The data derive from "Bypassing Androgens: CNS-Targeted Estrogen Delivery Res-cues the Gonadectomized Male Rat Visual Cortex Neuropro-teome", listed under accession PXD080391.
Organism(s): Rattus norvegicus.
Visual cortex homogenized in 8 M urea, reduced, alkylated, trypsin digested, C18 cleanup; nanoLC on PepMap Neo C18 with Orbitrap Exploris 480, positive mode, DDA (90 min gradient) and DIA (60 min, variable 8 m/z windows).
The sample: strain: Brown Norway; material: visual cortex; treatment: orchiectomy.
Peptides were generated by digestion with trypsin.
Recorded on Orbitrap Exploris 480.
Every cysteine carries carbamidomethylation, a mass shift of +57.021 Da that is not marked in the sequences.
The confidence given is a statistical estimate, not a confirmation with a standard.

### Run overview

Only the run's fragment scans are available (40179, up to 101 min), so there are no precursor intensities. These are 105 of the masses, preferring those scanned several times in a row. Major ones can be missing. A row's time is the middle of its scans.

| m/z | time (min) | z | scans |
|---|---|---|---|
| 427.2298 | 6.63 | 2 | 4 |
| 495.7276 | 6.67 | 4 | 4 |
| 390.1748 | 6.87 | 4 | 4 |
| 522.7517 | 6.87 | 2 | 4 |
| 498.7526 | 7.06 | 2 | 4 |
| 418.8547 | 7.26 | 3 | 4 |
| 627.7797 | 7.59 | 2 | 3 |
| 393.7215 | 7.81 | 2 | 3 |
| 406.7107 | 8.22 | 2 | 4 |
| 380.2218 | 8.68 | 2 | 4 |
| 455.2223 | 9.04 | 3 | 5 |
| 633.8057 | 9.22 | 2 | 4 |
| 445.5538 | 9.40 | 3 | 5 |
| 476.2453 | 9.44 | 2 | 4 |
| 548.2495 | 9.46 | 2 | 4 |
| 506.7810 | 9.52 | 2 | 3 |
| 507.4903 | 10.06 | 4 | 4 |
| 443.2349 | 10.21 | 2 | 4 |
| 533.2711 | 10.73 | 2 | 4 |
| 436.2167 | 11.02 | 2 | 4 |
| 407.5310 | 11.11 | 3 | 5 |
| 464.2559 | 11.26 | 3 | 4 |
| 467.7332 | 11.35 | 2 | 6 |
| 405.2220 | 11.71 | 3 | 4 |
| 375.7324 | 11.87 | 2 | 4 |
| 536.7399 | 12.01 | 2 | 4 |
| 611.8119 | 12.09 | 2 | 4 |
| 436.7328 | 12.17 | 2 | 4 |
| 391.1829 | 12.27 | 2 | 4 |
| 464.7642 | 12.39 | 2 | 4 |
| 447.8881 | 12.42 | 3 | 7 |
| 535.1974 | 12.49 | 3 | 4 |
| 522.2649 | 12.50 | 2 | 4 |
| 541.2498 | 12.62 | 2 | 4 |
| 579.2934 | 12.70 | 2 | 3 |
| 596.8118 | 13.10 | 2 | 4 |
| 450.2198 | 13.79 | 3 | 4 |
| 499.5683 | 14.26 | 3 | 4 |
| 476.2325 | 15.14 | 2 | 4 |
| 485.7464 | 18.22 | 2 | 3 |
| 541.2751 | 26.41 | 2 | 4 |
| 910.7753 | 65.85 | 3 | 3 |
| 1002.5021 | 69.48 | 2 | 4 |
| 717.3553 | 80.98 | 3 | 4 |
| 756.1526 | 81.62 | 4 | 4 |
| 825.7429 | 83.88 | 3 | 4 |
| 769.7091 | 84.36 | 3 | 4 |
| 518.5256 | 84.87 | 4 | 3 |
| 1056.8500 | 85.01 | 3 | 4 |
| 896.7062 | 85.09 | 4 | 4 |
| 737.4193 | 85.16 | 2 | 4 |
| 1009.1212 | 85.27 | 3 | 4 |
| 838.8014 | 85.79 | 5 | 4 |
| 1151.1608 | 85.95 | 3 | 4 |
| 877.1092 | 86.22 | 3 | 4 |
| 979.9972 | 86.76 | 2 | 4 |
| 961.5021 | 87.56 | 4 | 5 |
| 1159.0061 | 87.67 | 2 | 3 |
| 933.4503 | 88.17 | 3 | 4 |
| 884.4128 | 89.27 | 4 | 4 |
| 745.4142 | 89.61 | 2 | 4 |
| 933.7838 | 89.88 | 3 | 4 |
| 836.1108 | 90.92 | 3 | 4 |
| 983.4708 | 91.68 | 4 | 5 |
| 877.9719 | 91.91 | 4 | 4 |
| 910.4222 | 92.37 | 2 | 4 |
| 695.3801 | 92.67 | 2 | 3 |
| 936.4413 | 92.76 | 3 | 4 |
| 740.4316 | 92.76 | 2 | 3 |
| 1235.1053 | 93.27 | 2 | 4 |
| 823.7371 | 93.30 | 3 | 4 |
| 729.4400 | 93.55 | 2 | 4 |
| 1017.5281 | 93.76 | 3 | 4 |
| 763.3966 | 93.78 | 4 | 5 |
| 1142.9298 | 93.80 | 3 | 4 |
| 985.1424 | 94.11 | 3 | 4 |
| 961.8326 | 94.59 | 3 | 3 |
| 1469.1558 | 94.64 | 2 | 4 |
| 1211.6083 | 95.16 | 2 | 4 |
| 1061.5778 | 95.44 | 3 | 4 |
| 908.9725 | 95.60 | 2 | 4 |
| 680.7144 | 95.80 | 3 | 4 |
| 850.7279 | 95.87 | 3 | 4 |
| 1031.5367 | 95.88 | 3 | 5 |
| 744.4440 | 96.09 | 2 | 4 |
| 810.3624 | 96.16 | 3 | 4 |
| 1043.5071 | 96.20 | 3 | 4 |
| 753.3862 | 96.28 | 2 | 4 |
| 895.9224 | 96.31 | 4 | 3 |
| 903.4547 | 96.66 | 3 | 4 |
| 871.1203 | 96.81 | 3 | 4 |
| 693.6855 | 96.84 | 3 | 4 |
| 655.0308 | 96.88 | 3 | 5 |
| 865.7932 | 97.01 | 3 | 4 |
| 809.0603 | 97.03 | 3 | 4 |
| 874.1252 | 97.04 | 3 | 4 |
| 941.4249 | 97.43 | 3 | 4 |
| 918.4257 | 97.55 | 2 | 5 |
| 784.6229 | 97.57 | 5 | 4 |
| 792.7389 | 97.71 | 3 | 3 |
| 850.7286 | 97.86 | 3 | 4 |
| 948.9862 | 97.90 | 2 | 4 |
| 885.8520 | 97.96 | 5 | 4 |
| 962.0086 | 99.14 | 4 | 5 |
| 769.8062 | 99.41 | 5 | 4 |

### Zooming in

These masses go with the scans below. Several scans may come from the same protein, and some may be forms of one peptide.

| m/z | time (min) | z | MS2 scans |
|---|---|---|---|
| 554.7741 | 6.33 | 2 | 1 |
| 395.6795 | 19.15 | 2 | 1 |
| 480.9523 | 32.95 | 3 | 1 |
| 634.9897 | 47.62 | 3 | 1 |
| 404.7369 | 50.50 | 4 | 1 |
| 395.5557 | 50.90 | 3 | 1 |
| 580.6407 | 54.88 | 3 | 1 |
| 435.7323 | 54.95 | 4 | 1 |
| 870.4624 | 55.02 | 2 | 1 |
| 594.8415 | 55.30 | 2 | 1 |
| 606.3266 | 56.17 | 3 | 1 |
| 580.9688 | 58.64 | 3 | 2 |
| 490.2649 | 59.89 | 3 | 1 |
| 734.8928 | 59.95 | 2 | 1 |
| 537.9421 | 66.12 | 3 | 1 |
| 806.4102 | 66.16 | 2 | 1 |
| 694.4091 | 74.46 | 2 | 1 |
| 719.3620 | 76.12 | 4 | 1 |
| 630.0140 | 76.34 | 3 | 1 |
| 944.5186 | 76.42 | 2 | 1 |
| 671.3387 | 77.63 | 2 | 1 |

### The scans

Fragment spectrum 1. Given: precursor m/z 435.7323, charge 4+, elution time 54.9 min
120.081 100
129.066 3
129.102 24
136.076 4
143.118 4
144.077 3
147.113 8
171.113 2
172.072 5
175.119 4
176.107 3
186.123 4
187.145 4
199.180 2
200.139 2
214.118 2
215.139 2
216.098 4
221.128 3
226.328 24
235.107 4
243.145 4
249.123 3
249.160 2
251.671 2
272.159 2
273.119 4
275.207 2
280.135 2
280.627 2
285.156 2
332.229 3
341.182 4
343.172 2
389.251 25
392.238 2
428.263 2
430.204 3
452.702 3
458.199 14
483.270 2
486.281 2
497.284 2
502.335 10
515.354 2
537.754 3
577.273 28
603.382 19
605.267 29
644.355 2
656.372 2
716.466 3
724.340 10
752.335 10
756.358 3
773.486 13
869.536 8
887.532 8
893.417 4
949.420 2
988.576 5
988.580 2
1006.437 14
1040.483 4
Assignment: DREGFFTNGLTLGGKK (99%)
Peak assignments: 147.11: y1+, 275.21: y2+, 332.23: y3+, 389.25: y4+, 502.34: y5+, 251.67: y5++, 603.38: y6+, 716.47: y7+, 773.49: y8+, 887.53: y9+, 988.58: y10+, 458.20: b4+, 605.27: b5+, 752.34: b6+, 129.10: y1-H2O+, 486.28: y10-NH3++, 949.42: b8-H2O+, 1006.44: b9-H2O+, 430.20: a4+, 577.27: a5+, 724.34: a6+, 143.12: int GL-CO, 144.08: int NG-CO, 171.11: int GL, 172.07: int NG, 186.12: int GK, 187.15: int LT-CO, 215.14: int LT, 216.10: int TN, 221.13: int FT-CO, 243.15: int GGK, 249.12: int FT, 272.16: int GLT, 273.12: int TNG, 285.16: int NGL, 343.17: int REG, 120.08: imm(F)

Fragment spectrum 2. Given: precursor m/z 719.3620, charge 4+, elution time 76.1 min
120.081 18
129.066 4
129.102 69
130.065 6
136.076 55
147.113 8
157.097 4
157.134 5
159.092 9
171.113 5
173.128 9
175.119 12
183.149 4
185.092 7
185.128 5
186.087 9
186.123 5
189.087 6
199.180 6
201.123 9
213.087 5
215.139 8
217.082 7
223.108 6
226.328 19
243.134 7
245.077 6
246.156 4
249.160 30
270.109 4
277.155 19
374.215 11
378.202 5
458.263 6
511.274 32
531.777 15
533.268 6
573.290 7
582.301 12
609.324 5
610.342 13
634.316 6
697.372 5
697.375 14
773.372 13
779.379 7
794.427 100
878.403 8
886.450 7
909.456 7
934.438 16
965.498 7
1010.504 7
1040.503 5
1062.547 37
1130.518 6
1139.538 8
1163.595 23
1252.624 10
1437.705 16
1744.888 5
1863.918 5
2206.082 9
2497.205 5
Assignment: TDKLDEALEDYKSILETDPSVHQAR picked at isotope +1 (99%)
Peak assignments: 175.12: y1+, 246.16: y2+, 374.22: y3+, 511.27: y4+, 610.34: y5+, 697.38: y6+, 794.43: y7+, 909.46: y8+, 1010.50: y9+, 1139.54: y10+, 1252.62: y11+, 217.08: b2+, 458.26: b4+, 573.29: b5+, 773.37: b7+, 886.45: b8+, 1130.52: b10+, 1863.92: b16+, 1040.50: b18++, 189.09: a2+, 157.10: int PS-CO, 157.13: int AL-CO, 173.13: int SI-CO, 185.09: int PS, 185.13: int AL, 201.12: int SI, 213.09: int DP, 215.14: int LE-CO, 243.13: int LE, 245.08: int DE, 136.08: imm(Y)

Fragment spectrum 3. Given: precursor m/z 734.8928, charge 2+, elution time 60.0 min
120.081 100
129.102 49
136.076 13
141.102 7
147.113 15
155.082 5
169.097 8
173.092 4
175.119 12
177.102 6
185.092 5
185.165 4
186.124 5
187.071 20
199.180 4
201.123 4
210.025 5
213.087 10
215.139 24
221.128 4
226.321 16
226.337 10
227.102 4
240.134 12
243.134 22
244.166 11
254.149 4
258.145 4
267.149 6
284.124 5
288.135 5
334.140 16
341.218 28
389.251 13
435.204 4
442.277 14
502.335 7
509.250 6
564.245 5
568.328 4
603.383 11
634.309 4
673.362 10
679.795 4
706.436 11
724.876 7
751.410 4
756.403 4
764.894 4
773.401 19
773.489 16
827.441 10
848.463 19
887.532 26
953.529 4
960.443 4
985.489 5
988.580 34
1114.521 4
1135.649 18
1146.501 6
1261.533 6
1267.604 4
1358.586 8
Compared with scan 1, the neutral mass is about 271.13 Da lighter. Shared peaks include that scan's y1+, y4+, y5+, y6+, y8+, y9+ and y10+. Moved by the same mass: scan 1's b4+ to 187.07 (b2+ here), b5+ to 334.14 (b3+ here).
Assignment: EGFFTNGLTLGGKK (99%)
Peak assignments: 147.11: y1+, 389.25: y4+, 502.34: y5+, 603.38: y6+, 773.49: y8+, 887.53: y9+, 988.58: y10+, 1135.65: y11+, 568.33: y11++, 187.07: b2+, 334.14: b3+, 129.10: y1-H2O+, 564.25: b5-H2O+, 120.08: imm(F)

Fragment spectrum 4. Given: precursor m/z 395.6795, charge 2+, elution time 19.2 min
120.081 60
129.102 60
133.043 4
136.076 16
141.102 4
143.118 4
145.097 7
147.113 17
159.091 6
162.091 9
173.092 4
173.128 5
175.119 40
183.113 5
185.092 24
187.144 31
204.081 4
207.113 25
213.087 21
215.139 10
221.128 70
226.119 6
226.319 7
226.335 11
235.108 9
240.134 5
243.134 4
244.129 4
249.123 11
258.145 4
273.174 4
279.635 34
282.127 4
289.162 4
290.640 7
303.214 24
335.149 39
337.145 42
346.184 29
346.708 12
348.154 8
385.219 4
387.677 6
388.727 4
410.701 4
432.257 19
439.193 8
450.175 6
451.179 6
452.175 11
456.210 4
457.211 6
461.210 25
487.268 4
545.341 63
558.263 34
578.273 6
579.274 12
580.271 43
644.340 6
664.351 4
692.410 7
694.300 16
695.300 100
Assignment: unknown

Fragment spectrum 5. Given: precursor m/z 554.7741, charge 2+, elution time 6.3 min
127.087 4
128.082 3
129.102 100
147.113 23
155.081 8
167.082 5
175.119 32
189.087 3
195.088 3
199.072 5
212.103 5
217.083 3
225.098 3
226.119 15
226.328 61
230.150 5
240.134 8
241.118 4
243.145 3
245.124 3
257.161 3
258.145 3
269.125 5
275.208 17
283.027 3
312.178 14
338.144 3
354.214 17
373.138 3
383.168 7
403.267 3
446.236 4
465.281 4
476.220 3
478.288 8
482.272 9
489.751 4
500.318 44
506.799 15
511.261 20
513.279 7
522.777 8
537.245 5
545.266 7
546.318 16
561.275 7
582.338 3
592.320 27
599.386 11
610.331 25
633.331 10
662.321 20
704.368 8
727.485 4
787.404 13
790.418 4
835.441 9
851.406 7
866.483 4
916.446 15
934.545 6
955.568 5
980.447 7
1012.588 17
Assignment: KEM(+15.99)ASGVNTR (90%)
Peak assignments: 175.12: y1+, 633.33: y6+, 704.37: y7+, 851.41: y8+, 980.45: y9+, 258.15: b2+, 476.22: b4+, 787.40: y8-CH4SO+, 916.45: y9-CH4SO+, 240.13: b2-H2O+, 241.12: b2-NH3+, 230.15: a2+, 522.78: p-CH4SO++

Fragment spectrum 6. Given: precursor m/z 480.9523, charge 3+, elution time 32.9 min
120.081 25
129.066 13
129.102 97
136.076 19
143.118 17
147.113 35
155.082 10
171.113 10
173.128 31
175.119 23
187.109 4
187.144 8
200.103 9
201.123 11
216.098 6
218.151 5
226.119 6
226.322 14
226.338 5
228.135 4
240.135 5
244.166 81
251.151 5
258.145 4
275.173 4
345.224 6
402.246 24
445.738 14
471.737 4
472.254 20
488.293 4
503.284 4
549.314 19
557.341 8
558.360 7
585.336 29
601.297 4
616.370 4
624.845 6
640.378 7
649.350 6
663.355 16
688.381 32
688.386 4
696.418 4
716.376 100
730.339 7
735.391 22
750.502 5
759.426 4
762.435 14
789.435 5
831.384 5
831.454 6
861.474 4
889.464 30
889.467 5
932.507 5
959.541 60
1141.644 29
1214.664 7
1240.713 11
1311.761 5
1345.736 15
Assignment: KKHLGTLNFGGIR (99%)
Peak assignments: 175.12: y1+, 345.22: y3+, 402.25: y4+, 549.31: y5+, 663.36: y6+, 129.10: b2++, 228.14: int GGI, 120.08: imm(F)

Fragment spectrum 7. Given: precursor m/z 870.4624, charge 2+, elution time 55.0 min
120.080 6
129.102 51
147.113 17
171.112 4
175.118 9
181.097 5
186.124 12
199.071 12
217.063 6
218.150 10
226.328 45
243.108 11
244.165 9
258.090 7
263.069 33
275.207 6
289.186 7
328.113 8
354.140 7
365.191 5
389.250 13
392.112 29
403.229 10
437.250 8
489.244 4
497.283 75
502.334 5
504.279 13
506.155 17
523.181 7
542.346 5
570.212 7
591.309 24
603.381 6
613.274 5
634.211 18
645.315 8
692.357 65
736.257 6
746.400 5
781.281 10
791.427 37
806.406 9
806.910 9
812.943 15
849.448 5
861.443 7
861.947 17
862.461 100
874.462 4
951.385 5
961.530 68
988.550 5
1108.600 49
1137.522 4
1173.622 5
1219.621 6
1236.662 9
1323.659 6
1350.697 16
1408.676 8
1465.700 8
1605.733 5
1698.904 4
The same neutral mass as scan 1, at another charge and at about the same time. The peaks in common include scan 1's y1+, y2+, y4+, y5+ and y6+.
Assignment: DREGFFTNGLTLGGKK (90%)
Peak assignments: 147.11: y1+, 275.21: y2+, 389.25: y4+, 502.33: y5+, 603.38: y6+, 812.94: y15++, 1137.52: b10+, 1408.68: b13+, 1465.70: b14+, 129.10: y1-H2O+, 861.44: p-H2O++, 861.95: p-NH3++, 120.08: imm(F)

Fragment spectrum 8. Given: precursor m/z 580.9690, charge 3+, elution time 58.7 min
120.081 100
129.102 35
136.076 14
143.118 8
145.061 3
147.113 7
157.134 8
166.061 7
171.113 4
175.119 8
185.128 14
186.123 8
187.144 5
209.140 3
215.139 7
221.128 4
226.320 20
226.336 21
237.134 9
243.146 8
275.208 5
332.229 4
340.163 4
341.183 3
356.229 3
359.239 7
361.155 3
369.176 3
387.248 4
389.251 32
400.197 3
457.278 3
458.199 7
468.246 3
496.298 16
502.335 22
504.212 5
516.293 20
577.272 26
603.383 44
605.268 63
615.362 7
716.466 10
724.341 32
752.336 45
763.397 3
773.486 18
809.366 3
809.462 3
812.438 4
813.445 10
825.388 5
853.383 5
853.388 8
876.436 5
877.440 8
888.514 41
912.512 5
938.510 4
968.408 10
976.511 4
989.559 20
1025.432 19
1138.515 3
Against scan 7, this peptide measures about 0.97 Da heavier. Shared peaks include that scan's y1+, y2+, y4+, y5+ and y6+. Moved by the same mass: scan 7's b10+ to 1138.52.
Assignment: DREGFFTN(+0.98)GLTLGGKK (99%)
Peak assignments: 147.11: y1+, 275.21: y2+, 332.23: y3+, 389.25: y4+, 502.34: y5+, 603.38: y6+, 716.47: y7+, 773.49: y8+, 387.25: y8++, 888.51: y9+, 989.56: y10+, 458.20: b4+, 605.27: b5+, 752.34: b6+, 853.38: b7+, 968.41: b8+, 1025.43: b9+, 1138.52: b10+, 129.10: y1-H2O+, 504.21: b9-H2O++, 577.27: a5+, 724.34: a6+, 825.39: a7+, 143.12: int GL-CO, 171.11: int GL, 186.12: int GK, 187.14: int LT-CO, 215.14: int LT, 243.15: int GGK, 356.23: int LGGK, 120.08: imm(F)

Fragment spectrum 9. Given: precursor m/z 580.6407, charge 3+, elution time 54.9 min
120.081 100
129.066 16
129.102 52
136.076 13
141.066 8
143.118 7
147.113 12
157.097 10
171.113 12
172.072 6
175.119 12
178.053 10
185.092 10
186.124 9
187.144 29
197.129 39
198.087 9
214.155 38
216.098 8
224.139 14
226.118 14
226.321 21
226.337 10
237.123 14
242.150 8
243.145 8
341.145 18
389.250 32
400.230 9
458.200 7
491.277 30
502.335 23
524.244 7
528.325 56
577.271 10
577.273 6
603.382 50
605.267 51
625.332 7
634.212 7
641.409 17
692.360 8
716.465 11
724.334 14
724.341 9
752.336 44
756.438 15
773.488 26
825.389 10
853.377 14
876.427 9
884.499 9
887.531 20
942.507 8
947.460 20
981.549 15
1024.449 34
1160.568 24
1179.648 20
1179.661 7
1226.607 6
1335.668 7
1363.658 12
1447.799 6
Same neutral mass as scan 1, at another charge and at about the same time. The peaks in common include scan 1's b6+, y1+, y4+, y5+, y6+, y7+, y8+ and y9+.
Assignment: DREGFFTNGLTLGGKK (99%)
Peak assignments: 147.11: y1+, 389.25: y4+, 502.34: y5+, 603.38: y6+, 716.47: y7+, 773.49: y8+, 887.53: y9+, 458.20: b4+, 605.27: b5+, 752.34: b6+, 853.38: b7+, 1024.45: b9+, 129.10: y1-H2O+, 577.27: a5+, 724.34: a6+, 825.39: a7+, 243.15: int GGK, 120.08: imm(F)
Likely also present: QLPSAGADKNLVTGDHIPTPQDLPQRK [z=5] - 242.15: b2+, 528.33: y4+, 625.33: b7+, 641.41: y5+, 756.44: y6+, 884.50: y7+, 981.55: y8+, 1179.65: y10+

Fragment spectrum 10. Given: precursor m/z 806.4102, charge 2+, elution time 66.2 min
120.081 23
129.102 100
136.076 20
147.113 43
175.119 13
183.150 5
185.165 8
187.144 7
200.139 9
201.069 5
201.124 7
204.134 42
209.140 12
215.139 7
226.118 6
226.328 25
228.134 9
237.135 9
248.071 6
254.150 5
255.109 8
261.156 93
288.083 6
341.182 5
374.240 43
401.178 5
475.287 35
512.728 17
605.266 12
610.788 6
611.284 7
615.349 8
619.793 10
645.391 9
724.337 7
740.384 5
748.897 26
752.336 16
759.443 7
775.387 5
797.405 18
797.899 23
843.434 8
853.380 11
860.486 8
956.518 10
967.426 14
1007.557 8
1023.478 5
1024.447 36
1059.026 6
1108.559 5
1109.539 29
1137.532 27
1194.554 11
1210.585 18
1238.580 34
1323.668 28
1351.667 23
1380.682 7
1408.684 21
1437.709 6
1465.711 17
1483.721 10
Against scan 1, this peptide measures about 128.09 Da lighter. The peaks in common include scan 1's b5+, b6+ and y1+. Moved by the same mass: scan 1's y3+ to 204.13 (y2+ here), y4+ to 261.16 (y3+ here), y5+ to 374.24 (y4+ here), y6+ to 475.29 (y5+ here), y8+ to 645.39 (y7+ here).
Assignment: DREGFFTNGLTLGGK (99%)
Peak assignments: 147.11: y1+, 204.13: y2+, 261.16: y3+, 374.24: y4+, 475.29: y5+, 645.39: y7+, 759.44: y8+, 860.49: y9+, 1007.56: y10+, 748.90: y14++, 401.18: b3+, 605.27: b5+, 752.34: b6+, 853.38: b7+, 967.43: b8+, 1024.45: b9+, 512.73: b9++, 1137.53: b10+, 1238.58: b11+, 619.79: b11++, 1351.67: b12+, 1408.68: b13+, 1465.71: b14+, 129.10: y1-H2O+, 1323.67: y13-NH3+, 740.38: y14-NH3++, 255.11: b2-NH3+, 610.79: b11-H2O++, 611.28: b11-NH3++, 724.34: a6+, 1109.54: a10+, 1210.59: a11+, 1380.68: a13+, 1437.71: a14+, 797.41: p-H2O++, 797.90: p-NH3++, 187.14: int LT-CO, 215.14: int LT, 228.13: int LGG, 120.08: imm(F)

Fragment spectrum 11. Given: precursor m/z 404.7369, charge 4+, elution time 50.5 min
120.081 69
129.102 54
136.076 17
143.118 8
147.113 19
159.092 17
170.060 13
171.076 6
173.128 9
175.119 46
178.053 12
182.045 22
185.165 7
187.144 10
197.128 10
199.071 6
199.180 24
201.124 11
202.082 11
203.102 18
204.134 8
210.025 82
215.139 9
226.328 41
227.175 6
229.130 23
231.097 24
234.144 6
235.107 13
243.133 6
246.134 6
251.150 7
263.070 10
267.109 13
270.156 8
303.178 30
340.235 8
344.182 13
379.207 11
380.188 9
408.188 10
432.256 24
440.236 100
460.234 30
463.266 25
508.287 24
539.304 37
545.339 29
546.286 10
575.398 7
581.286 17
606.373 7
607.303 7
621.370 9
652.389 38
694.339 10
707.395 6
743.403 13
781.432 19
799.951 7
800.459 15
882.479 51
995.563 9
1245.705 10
Assignment: KLEHLITELVHQR (99%)
Peak assignments: 175.12: y1+, 303.18: y2+, 440.24: y3+, 539.30: y4+, 270.16: y4++, 652.39: y5+, 781.43: y6+, 882.48: y7+, 995.56: y8+, 1245.71: y10+, 508.29: b4+, 621.37: b5+, 246.13: b4-NH3++, 344.18: int ITE

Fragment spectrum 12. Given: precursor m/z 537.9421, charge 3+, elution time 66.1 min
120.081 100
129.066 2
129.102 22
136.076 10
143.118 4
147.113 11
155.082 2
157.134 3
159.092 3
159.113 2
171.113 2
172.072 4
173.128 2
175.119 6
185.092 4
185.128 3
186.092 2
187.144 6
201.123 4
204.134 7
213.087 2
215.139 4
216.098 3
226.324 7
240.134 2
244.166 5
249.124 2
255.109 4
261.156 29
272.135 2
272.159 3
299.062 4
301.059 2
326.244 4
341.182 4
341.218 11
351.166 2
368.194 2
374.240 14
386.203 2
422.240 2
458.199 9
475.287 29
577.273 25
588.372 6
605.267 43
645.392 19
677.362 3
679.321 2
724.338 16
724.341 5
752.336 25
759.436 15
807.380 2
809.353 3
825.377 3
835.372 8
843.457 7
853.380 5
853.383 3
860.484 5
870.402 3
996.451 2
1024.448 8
Same neutral mass as scan 10, in a different charge state and at about the same time. The peaks in common include that scan's y1+, y2+, y3+, y4+, y5+, y7+, y8+ and y9+.
Assignment: DREGFFTNGLTLGGK (99%)
Peak assignments: 147.11: y1+, 204.13: y2+, 261.16: y3+, 374.24: y4+, 475.29: y5+, 588.37: y6+, 645.39: y7+, 759.44: y8+, 860.48: y9+, 272.14: b2+, 458.20: b4+, 605.27: b5+, 752.34: b6+, 853.38: b7+, 1024.45: b9+, 129.10: y1-H2O+, 843.46: y9-NH3+, 255.11: b2-NH3+, 835.37: b7-H2O+, 577.27: a5+, 724.34: a6+, 996.45: a9+, 143.12: int GL-CO, 171.11: int GL, 172.07: int NG, 187.14: int LT-CO, 215.14: int LT, 216.10: int TN, 249.12: int FT, 272.16: int GLT, 386.20: int TNGL, 120.08: imm(F)

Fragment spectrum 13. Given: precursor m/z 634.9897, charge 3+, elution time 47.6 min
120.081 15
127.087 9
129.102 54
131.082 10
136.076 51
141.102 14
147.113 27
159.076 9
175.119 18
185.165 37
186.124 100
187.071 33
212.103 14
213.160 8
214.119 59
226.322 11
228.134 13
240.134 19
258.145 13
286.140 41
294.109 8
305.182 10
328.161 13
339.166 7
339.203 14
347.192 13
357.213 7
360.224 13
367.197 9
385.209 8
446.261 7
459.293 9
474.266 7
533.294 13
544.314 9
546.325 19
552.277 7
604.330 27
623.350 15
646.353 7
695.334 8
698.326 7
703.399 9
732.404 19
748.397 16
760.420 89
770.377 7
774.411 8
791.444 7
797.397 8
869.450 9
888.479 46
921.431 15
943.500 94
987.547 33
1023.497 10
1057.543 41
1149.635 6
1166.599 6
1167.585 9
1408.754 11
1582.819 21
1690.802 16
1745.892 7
Assignment: VIQEGRGELPEFQDGTK (90%)
Peak assignments: 147.11: y1+, 305.18: y3+, 695.33: y6+, 921.43: y8+, 1690.80: y15+, 213.16: b2+, 869.45: b8+, 129.10: y1-H2O+, 339.17: y6-H2O++, 185.17: a2+, 120.08: imm(F)

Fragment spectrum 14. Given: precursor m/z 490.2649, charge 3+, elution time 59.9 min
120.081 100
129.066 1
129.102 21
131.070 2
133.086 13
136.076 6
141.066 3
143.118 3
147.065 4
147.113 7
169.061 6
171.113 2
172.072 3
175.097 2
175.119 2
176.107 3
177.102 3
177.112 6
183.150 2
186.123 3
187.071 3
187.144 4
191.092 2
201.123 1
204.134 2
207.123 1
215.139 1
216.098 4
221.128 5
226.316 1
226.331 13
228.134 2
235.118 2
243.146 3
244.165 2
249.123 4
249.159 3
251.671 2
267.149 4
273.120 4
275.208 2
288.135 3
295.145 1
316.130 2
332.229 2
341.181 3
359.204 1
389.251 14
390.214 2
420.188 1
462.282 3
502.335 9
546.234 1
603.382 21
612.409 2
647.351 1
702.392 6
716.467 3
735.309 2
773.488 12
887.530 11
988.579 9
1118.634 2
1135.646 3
Same neutral mass as scan 3, at another charge and at about the same time. Recurring here: scan 3's y1+, y4+, y5+, y6+, y8+, y9+, y10+ and y11+.
Assignment: EGFFTNGLTLGGKK (99%)
Peak assignments: 147.11: y1+, 275.21: y2+, 332.23: y3+, 389.25: y4+, 502.34: y5+, 251.67: y5++, 603.38: y6+, 716.47: y7+, 773.49: y8+, 887.53: y9+, 988.58: y10+, 1135.65: y11+, 187.07: b2+, 129.10: y1-H2O+, 169.06: b2-H2O+, 316.13: b3-H2O+, 735.31: b7-H2O+, 143.12: int GL-CO, 171.11: int GL, 172.07: int NG, 186.12: int GK, 187.14: int LT-CO, 215.14: int LT, 216.10: int TN, 221.13: int FT-CO, 228.13: int LGG, 243.15: int GGK, 249.12: int FT, 267.15: int FF-CO, 273.12: int TNG, 295.15: int FF, 420.19: int FTNG, 120.08: imm(F)

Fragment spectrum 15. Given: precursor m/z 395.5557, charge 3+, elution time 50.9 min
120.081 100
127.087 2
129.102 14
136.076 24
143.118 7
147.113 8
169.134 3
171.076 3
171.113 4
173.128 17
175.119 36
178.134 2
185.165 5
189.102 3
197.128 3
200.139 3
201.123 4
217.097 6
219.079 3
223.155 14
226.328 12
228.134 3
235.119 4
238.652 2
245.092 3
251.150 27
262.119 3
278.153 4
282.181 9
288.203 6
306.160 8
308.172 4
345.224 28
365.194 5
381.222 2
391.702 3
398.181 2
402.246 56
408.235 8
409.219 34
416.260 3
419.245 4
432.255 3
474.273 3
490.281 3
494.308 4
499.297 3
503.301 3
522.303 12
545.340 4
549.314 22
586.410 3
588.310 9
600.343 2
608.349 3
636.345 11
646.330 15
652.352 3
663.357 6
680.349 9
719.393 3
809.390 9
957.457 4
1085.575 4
Compared with scan 6, this peptide measures about 256.19 Da lighter. Recurring here: that scan's y1+, y3+, y4+, y5+ and y6+.
Assignment: HLGTLNFGGIR (99%)
Peak assignments: 175.12: y1+, 288.20: y2+, 345.22: y3+, 402.25: y4+, 549.31: y5+, 663.36: y6+, 251.15: b2+, 308.17: b3+, 409.22: b4+, 522.30: b5+, 636.35: b6+, 646.33: y6-NH3+, 223.16: a2+, 381.22: a4+, 494.31: a5+, 608.35: a6+, 143.12: int LG-CO, 171.11: int LG, 200.14: int LN-CO, 228.13: int LN, 262.12: int NF, 120.08: imm(F)
Likely also present: SRLGEHEFEALMR [z=4] - 306.16: y2+, 419.25: y3+, 490.28: y4+, 680.35: b6+, 809.39: b7+

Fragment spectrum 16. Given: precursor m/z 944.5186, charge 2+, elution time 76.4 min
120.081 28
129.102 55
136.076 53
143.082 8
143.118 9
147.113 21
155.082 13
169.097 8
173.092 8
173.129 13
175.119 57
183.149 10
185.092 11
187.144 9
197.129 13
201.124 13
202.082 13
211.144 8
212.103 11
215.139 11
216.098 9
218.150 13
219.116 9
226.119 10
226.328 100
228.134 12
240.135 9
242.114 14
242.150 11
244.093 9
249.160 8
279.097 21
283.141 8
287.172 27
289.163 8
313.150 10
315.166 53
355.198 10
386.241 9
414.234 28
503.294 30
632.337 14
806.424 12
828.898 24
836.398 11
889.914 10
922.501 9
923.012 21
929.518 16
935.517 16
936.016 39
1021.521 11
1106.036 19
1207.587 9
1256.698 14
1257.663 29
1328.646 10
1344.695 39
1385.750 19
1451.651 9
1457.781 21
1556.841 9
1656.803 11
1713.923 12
Assignment: SGGIVISPFRLEELTNR (90%)
Peak assignments: 175.12: y1+, 289.16: y2+, 503.29: y4+, 632.34: y5+, 202.08: b3+, 315.17: b4+, 414.23: b5+, 1256.70: b12+, 1385.75: b13+, 1713.92: b16+, 1257.66: y10-NH3+, 1344.70: y11-NH3+, 1457.78: y12-NH3+, 1556.84: y13-NH3+, 287.17: a4+, 386.24: a5+, 935.52: p-H2O++, 228.13: int GGI, 120.08: imm(F)

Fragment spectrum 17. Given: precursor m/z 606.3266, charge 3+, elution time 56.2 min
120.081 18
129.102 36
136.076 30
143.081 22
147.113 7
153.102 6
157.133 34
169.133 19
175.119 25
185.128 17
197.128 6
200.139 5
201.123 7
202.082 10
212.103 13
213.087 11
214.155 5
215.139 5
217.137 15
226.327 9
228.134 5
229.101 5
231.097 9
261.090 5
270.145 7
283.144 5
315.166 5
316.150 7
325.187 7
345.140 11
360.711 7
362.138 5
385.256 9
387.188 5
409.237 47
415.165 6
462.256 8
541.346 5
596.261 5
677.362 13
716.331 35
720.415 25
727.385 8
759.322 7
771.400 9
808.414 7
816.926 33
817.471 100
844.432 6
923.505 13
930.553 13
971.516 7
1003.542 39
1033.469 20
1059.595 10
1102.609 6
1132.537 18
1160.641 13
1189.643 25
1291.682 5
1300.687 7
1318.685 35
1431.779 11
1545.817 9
Assignment: ALSNLESVPGGYNALRR (99%)
Peak assignments: 175.12: y1+, 1003.54: y9+, 1102.61: y10+, 1189.64: y11+, 1318.69: y12+, 1431.78: y13+, 1545.82: y14+, 816.93: y15++, 185.13: b2+, 808.41: y15-NH3++, 157.13: a2+, 212.10: int PGG, 315.17: int LSN, 316.15: int ESV, 136.08: imm(Y)
Likely also present: AASDIAMTELPPTHPIR [z=3] - 143.08: b2+, 345.14: b4+, 385.26: y3+, 720.42: y6+, 817.47: y7+, 930.55: y8+, 1059.60: y9+, 1160.64: y10+, 1291.68: y11+

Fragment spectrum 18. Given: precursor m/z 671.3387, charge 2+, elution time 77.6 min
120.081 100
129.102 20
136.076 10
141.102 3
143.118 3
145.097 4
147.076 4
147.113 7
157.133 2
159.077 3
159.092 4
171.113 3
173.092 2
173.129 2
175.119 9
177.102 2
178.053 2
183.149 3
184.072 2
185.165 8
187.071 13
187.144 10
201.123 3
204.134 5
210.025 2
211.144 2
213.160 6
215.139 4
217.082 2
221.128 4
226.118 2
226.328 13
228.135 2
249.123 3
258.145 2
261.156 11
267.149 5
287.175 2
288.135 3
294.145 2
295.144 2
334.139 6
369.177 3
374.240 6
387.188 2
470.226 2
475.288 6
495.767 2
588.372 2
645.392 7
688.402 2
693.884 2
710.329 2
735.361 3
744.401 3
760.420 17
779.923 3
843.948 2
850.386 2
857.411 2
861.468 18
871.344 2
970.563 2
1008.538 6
Against scan 3, the neutral mass is about 127.11 Da lighter. The peaks in common include that scan's b2+, b3+ and y1+. Moved by the same mass: scan 3's y9+ to 760.42 (y8+ here), y10+ to 861.47 (y9+ here), y11+ to 1008.54 (y10+ here).
Assignment: EGFFTN(+0.98)GLTLGGK (99%)
Peak assignments: 147.11: y1+, 204.13: y2+, 261.16: y3+, 374.24: y4+, 475.29: y5+, 588.37: y6+, 645.39: y7+, 760.42: y8+, 861.47: y9+, 1008.54: y10+, 187.07: b2+, 334.14: b3+, 129.10: y1-H2O+, 495.77: y10-H2O++, 159.08: a2+, 143.12: int GL-CO, 171.11: int GL, 187.14: int LT-CO, 215.14: int LT, 217.08: int TN(+0.98), 221.13: int FT-CO, 228.14: int LGG, 249.12: int FT, 267.15: int FF-CO, 295.14: int FF, 387.19: int TN(+0.98)GL, 120.08: imm(F)

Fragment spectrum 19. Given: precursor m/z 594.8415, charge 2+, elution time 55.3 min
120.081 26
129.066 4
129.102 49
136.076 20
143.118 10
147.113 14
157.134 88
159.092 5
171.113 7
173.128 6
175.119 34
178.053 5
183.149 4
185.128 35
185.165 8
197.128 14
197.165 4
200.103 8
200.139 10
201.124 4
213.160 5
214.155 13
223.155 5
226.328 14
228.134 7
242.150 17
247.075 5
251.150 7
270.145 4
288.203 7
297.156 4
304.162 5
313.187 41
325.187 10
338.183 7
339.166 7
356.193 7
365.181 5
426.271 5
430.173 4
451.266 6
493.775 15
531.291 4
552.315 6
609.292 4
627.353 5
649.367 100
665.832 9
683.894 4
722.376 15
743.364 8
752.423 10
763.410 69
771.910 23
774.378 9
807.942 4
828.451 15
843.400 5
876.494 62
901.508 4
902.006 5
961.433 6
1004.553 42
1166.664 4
Assignment: AIQLNPTYIR (99%)
Peak assignments: 175.12: y1+, 288.20: y2+, 451.27: y3+, 552.32: y4+, 649.37: y5+, 325.19: y5++, 763.41: y6+, 876.49: y7+, 1004.55: y8+, 185.13: b2+, 313.19: b3+, 426.27: b4+, 493.78: y8-H2O++, 157.13: a2+, 200.14: int LN-CO, 214.16: int IQ-CO, 228.13: int LN, 242.15: int IQ, 356.19: int QLN, 136.08: imm(Y)

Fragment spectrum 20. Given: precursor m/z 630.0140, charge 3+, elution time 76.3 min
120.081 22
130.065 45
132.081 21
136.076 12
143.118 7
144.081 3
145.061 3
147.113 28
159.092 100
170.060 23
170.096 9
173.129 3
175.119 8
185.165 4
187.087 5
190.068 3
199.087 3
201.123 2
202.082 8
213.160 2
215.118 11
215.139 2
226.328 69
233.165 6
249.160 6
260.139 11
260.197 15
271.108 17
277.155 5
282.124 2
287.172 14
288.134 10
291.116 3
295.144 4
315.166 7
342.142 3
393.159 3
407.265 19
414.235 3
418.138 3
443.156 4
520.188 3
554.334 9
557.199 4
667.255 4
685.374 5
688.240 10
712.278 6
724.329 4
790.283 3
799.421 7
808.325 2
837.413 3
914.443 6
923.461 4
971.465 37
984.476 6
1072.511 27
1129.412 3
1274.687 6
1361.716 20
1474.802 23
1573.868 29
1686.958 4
The same neutral mass as scan 16, in a different charge state and at about the same time. Recurring here: scan 16's b3+, b4+, b5+ and y1+.
Assignment: SGGIVISPFRLEELTNR (90%)
Peak assignments: 175.12: y1+, 1274.69: y10+, 1361.72: y11+, 1474.80: y12+, 1573.87: y13+, 1686.96: y14+, 145.06: b2+, 202.08: b3+, 315.17: b4+, 414.24: b5+, 287.17: a4+, 120.08: imm(F)
Likely also present: WTGDNMFFIK [z=2] - 147.11: y1+, 260.20: y2+, 288.13: b2+, 407.27: y3+, 554.33: y4+, 685.37: y5+, 799.42: y6+, 914.44: y7+, 971.47: y8+, 1072.51: y9+

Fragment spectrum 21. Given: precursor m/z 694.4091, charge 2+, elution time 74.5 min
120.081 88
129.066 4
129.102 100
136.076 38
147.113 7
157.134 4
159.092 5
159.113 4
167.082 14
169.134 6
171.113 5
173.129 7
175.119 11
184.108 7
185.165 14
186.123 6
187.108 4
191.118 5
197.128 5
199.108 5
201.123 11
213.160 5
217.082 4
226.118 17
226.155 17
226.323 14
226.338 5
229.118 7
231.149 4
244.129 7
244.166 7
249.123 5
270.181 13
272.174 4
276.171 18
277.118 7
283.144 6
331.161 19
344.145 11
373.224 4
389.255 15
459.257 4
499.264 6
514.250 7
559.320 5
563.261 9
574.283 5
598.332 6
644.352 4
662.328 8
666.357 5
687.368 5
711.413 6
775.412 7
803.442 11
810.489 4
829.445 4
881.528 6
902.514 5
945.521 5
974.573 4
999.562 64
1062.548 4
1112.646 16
Assignment: FKLPVWETIVR (99%)
Peak assignments: 175.12: y1+, 803.44: y6+, 902.51: y7+, 999.56: y8+, 1112.65: y9+, 276.17: b2+, 389.26: b3+, 120.08: imm(F), 159.09: imm(W)

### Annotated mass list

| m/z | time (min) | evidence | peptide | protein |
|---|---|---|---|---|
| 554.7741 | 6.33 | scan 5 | KEM(+15.99)ASGVNTR | Atp6v0a1 |
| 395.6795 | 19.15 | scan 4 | not assigned | - |
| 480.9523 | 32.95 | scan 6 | KKHLGTLNFGGIR | Atp6v0a1 |
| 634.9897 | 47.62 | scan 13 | VIQEGRGELPEFQDGTK | Aip |
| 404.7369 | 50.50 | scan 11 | KLEHLITELVHQR | Dync1h1 |
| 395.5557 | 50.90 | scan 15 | HLGTLNFGGIR | Atp6v0a1 |
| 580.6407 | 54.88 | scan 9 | DREGFFTNGLTLGGKK | Pfn2 |
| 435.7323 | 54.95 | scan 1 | DREGFFTNGLTLGGKK | Pfn2 |
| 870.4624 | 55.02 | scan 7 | DREGFFTNGLTLGGKK | Pfn2 |
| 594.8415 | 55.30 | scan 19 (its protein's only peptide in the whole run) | AIQLNPTYIR | Ttc1 (rests on one peptide) |
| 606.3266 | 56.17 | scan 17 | ALSNLESVPGGYNALRR | Ubqln4 |
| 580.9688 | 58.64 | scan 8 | DREGFFTN(+0.98)GLTLGGKK | Pfn2 |
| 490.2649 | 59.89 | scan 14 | EGFFTNGLTLGGKK | Pfn2 |
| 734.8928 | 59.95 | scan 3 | EGFFTNGLTLGGKK | Pfn2 |
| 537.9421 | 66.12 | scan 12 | DREGFFTNGLTLGGK | Pfn2 |
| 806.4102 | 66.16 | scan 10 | DREGFFTNGLTLGGK | Pfn2 |
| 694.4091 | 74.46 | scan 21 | FKLPVWETIVR | Aip |
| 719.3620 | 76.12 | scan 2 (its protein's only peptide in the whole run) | TDKLDEALEDYKSILETDPSVHQAR picked at isotope +1 | Ttc1 (rests on one peptide) |
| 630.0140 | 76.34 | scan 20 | SGGIVISPFRLEELTNR | Ccdc6 |
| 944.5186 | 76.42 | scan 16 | SGGIVISPFRLEELTNR | Ccdc6 |
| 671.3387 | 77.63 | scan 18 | EGFFTN(+0.98)GLTLGGK | Pfn2 |

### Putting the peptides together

- Scans 1, 3, 7, 8, 9, 10, 12, 14 and 18: 4 peptides of Profilin-2 (Pfn2, Q9EPC6). These scans cover residues 55-70 of its 140 residues.
- Scans 2 and 19: 2 peptides of Tetratricopeptide repeat domain 1 (Ttc1, A0ABK0LFF9). These scans cover residues 181-190 and 202-226 of its 323 residues.
- Scans 5, 6 and 15: 3 peptides of V-type proton ATPase 116 kDa subunit a 1 (Atp6v0a1, P25286). These scans cover residues 255-264 and 666-678 of its 838 residues.
- Scans 13 and 21: 2 peptides of AH receptor-interacting protein (Aip, Q5FWY5). These scans cover residues 17-33 and 68-78 of its 330 residues.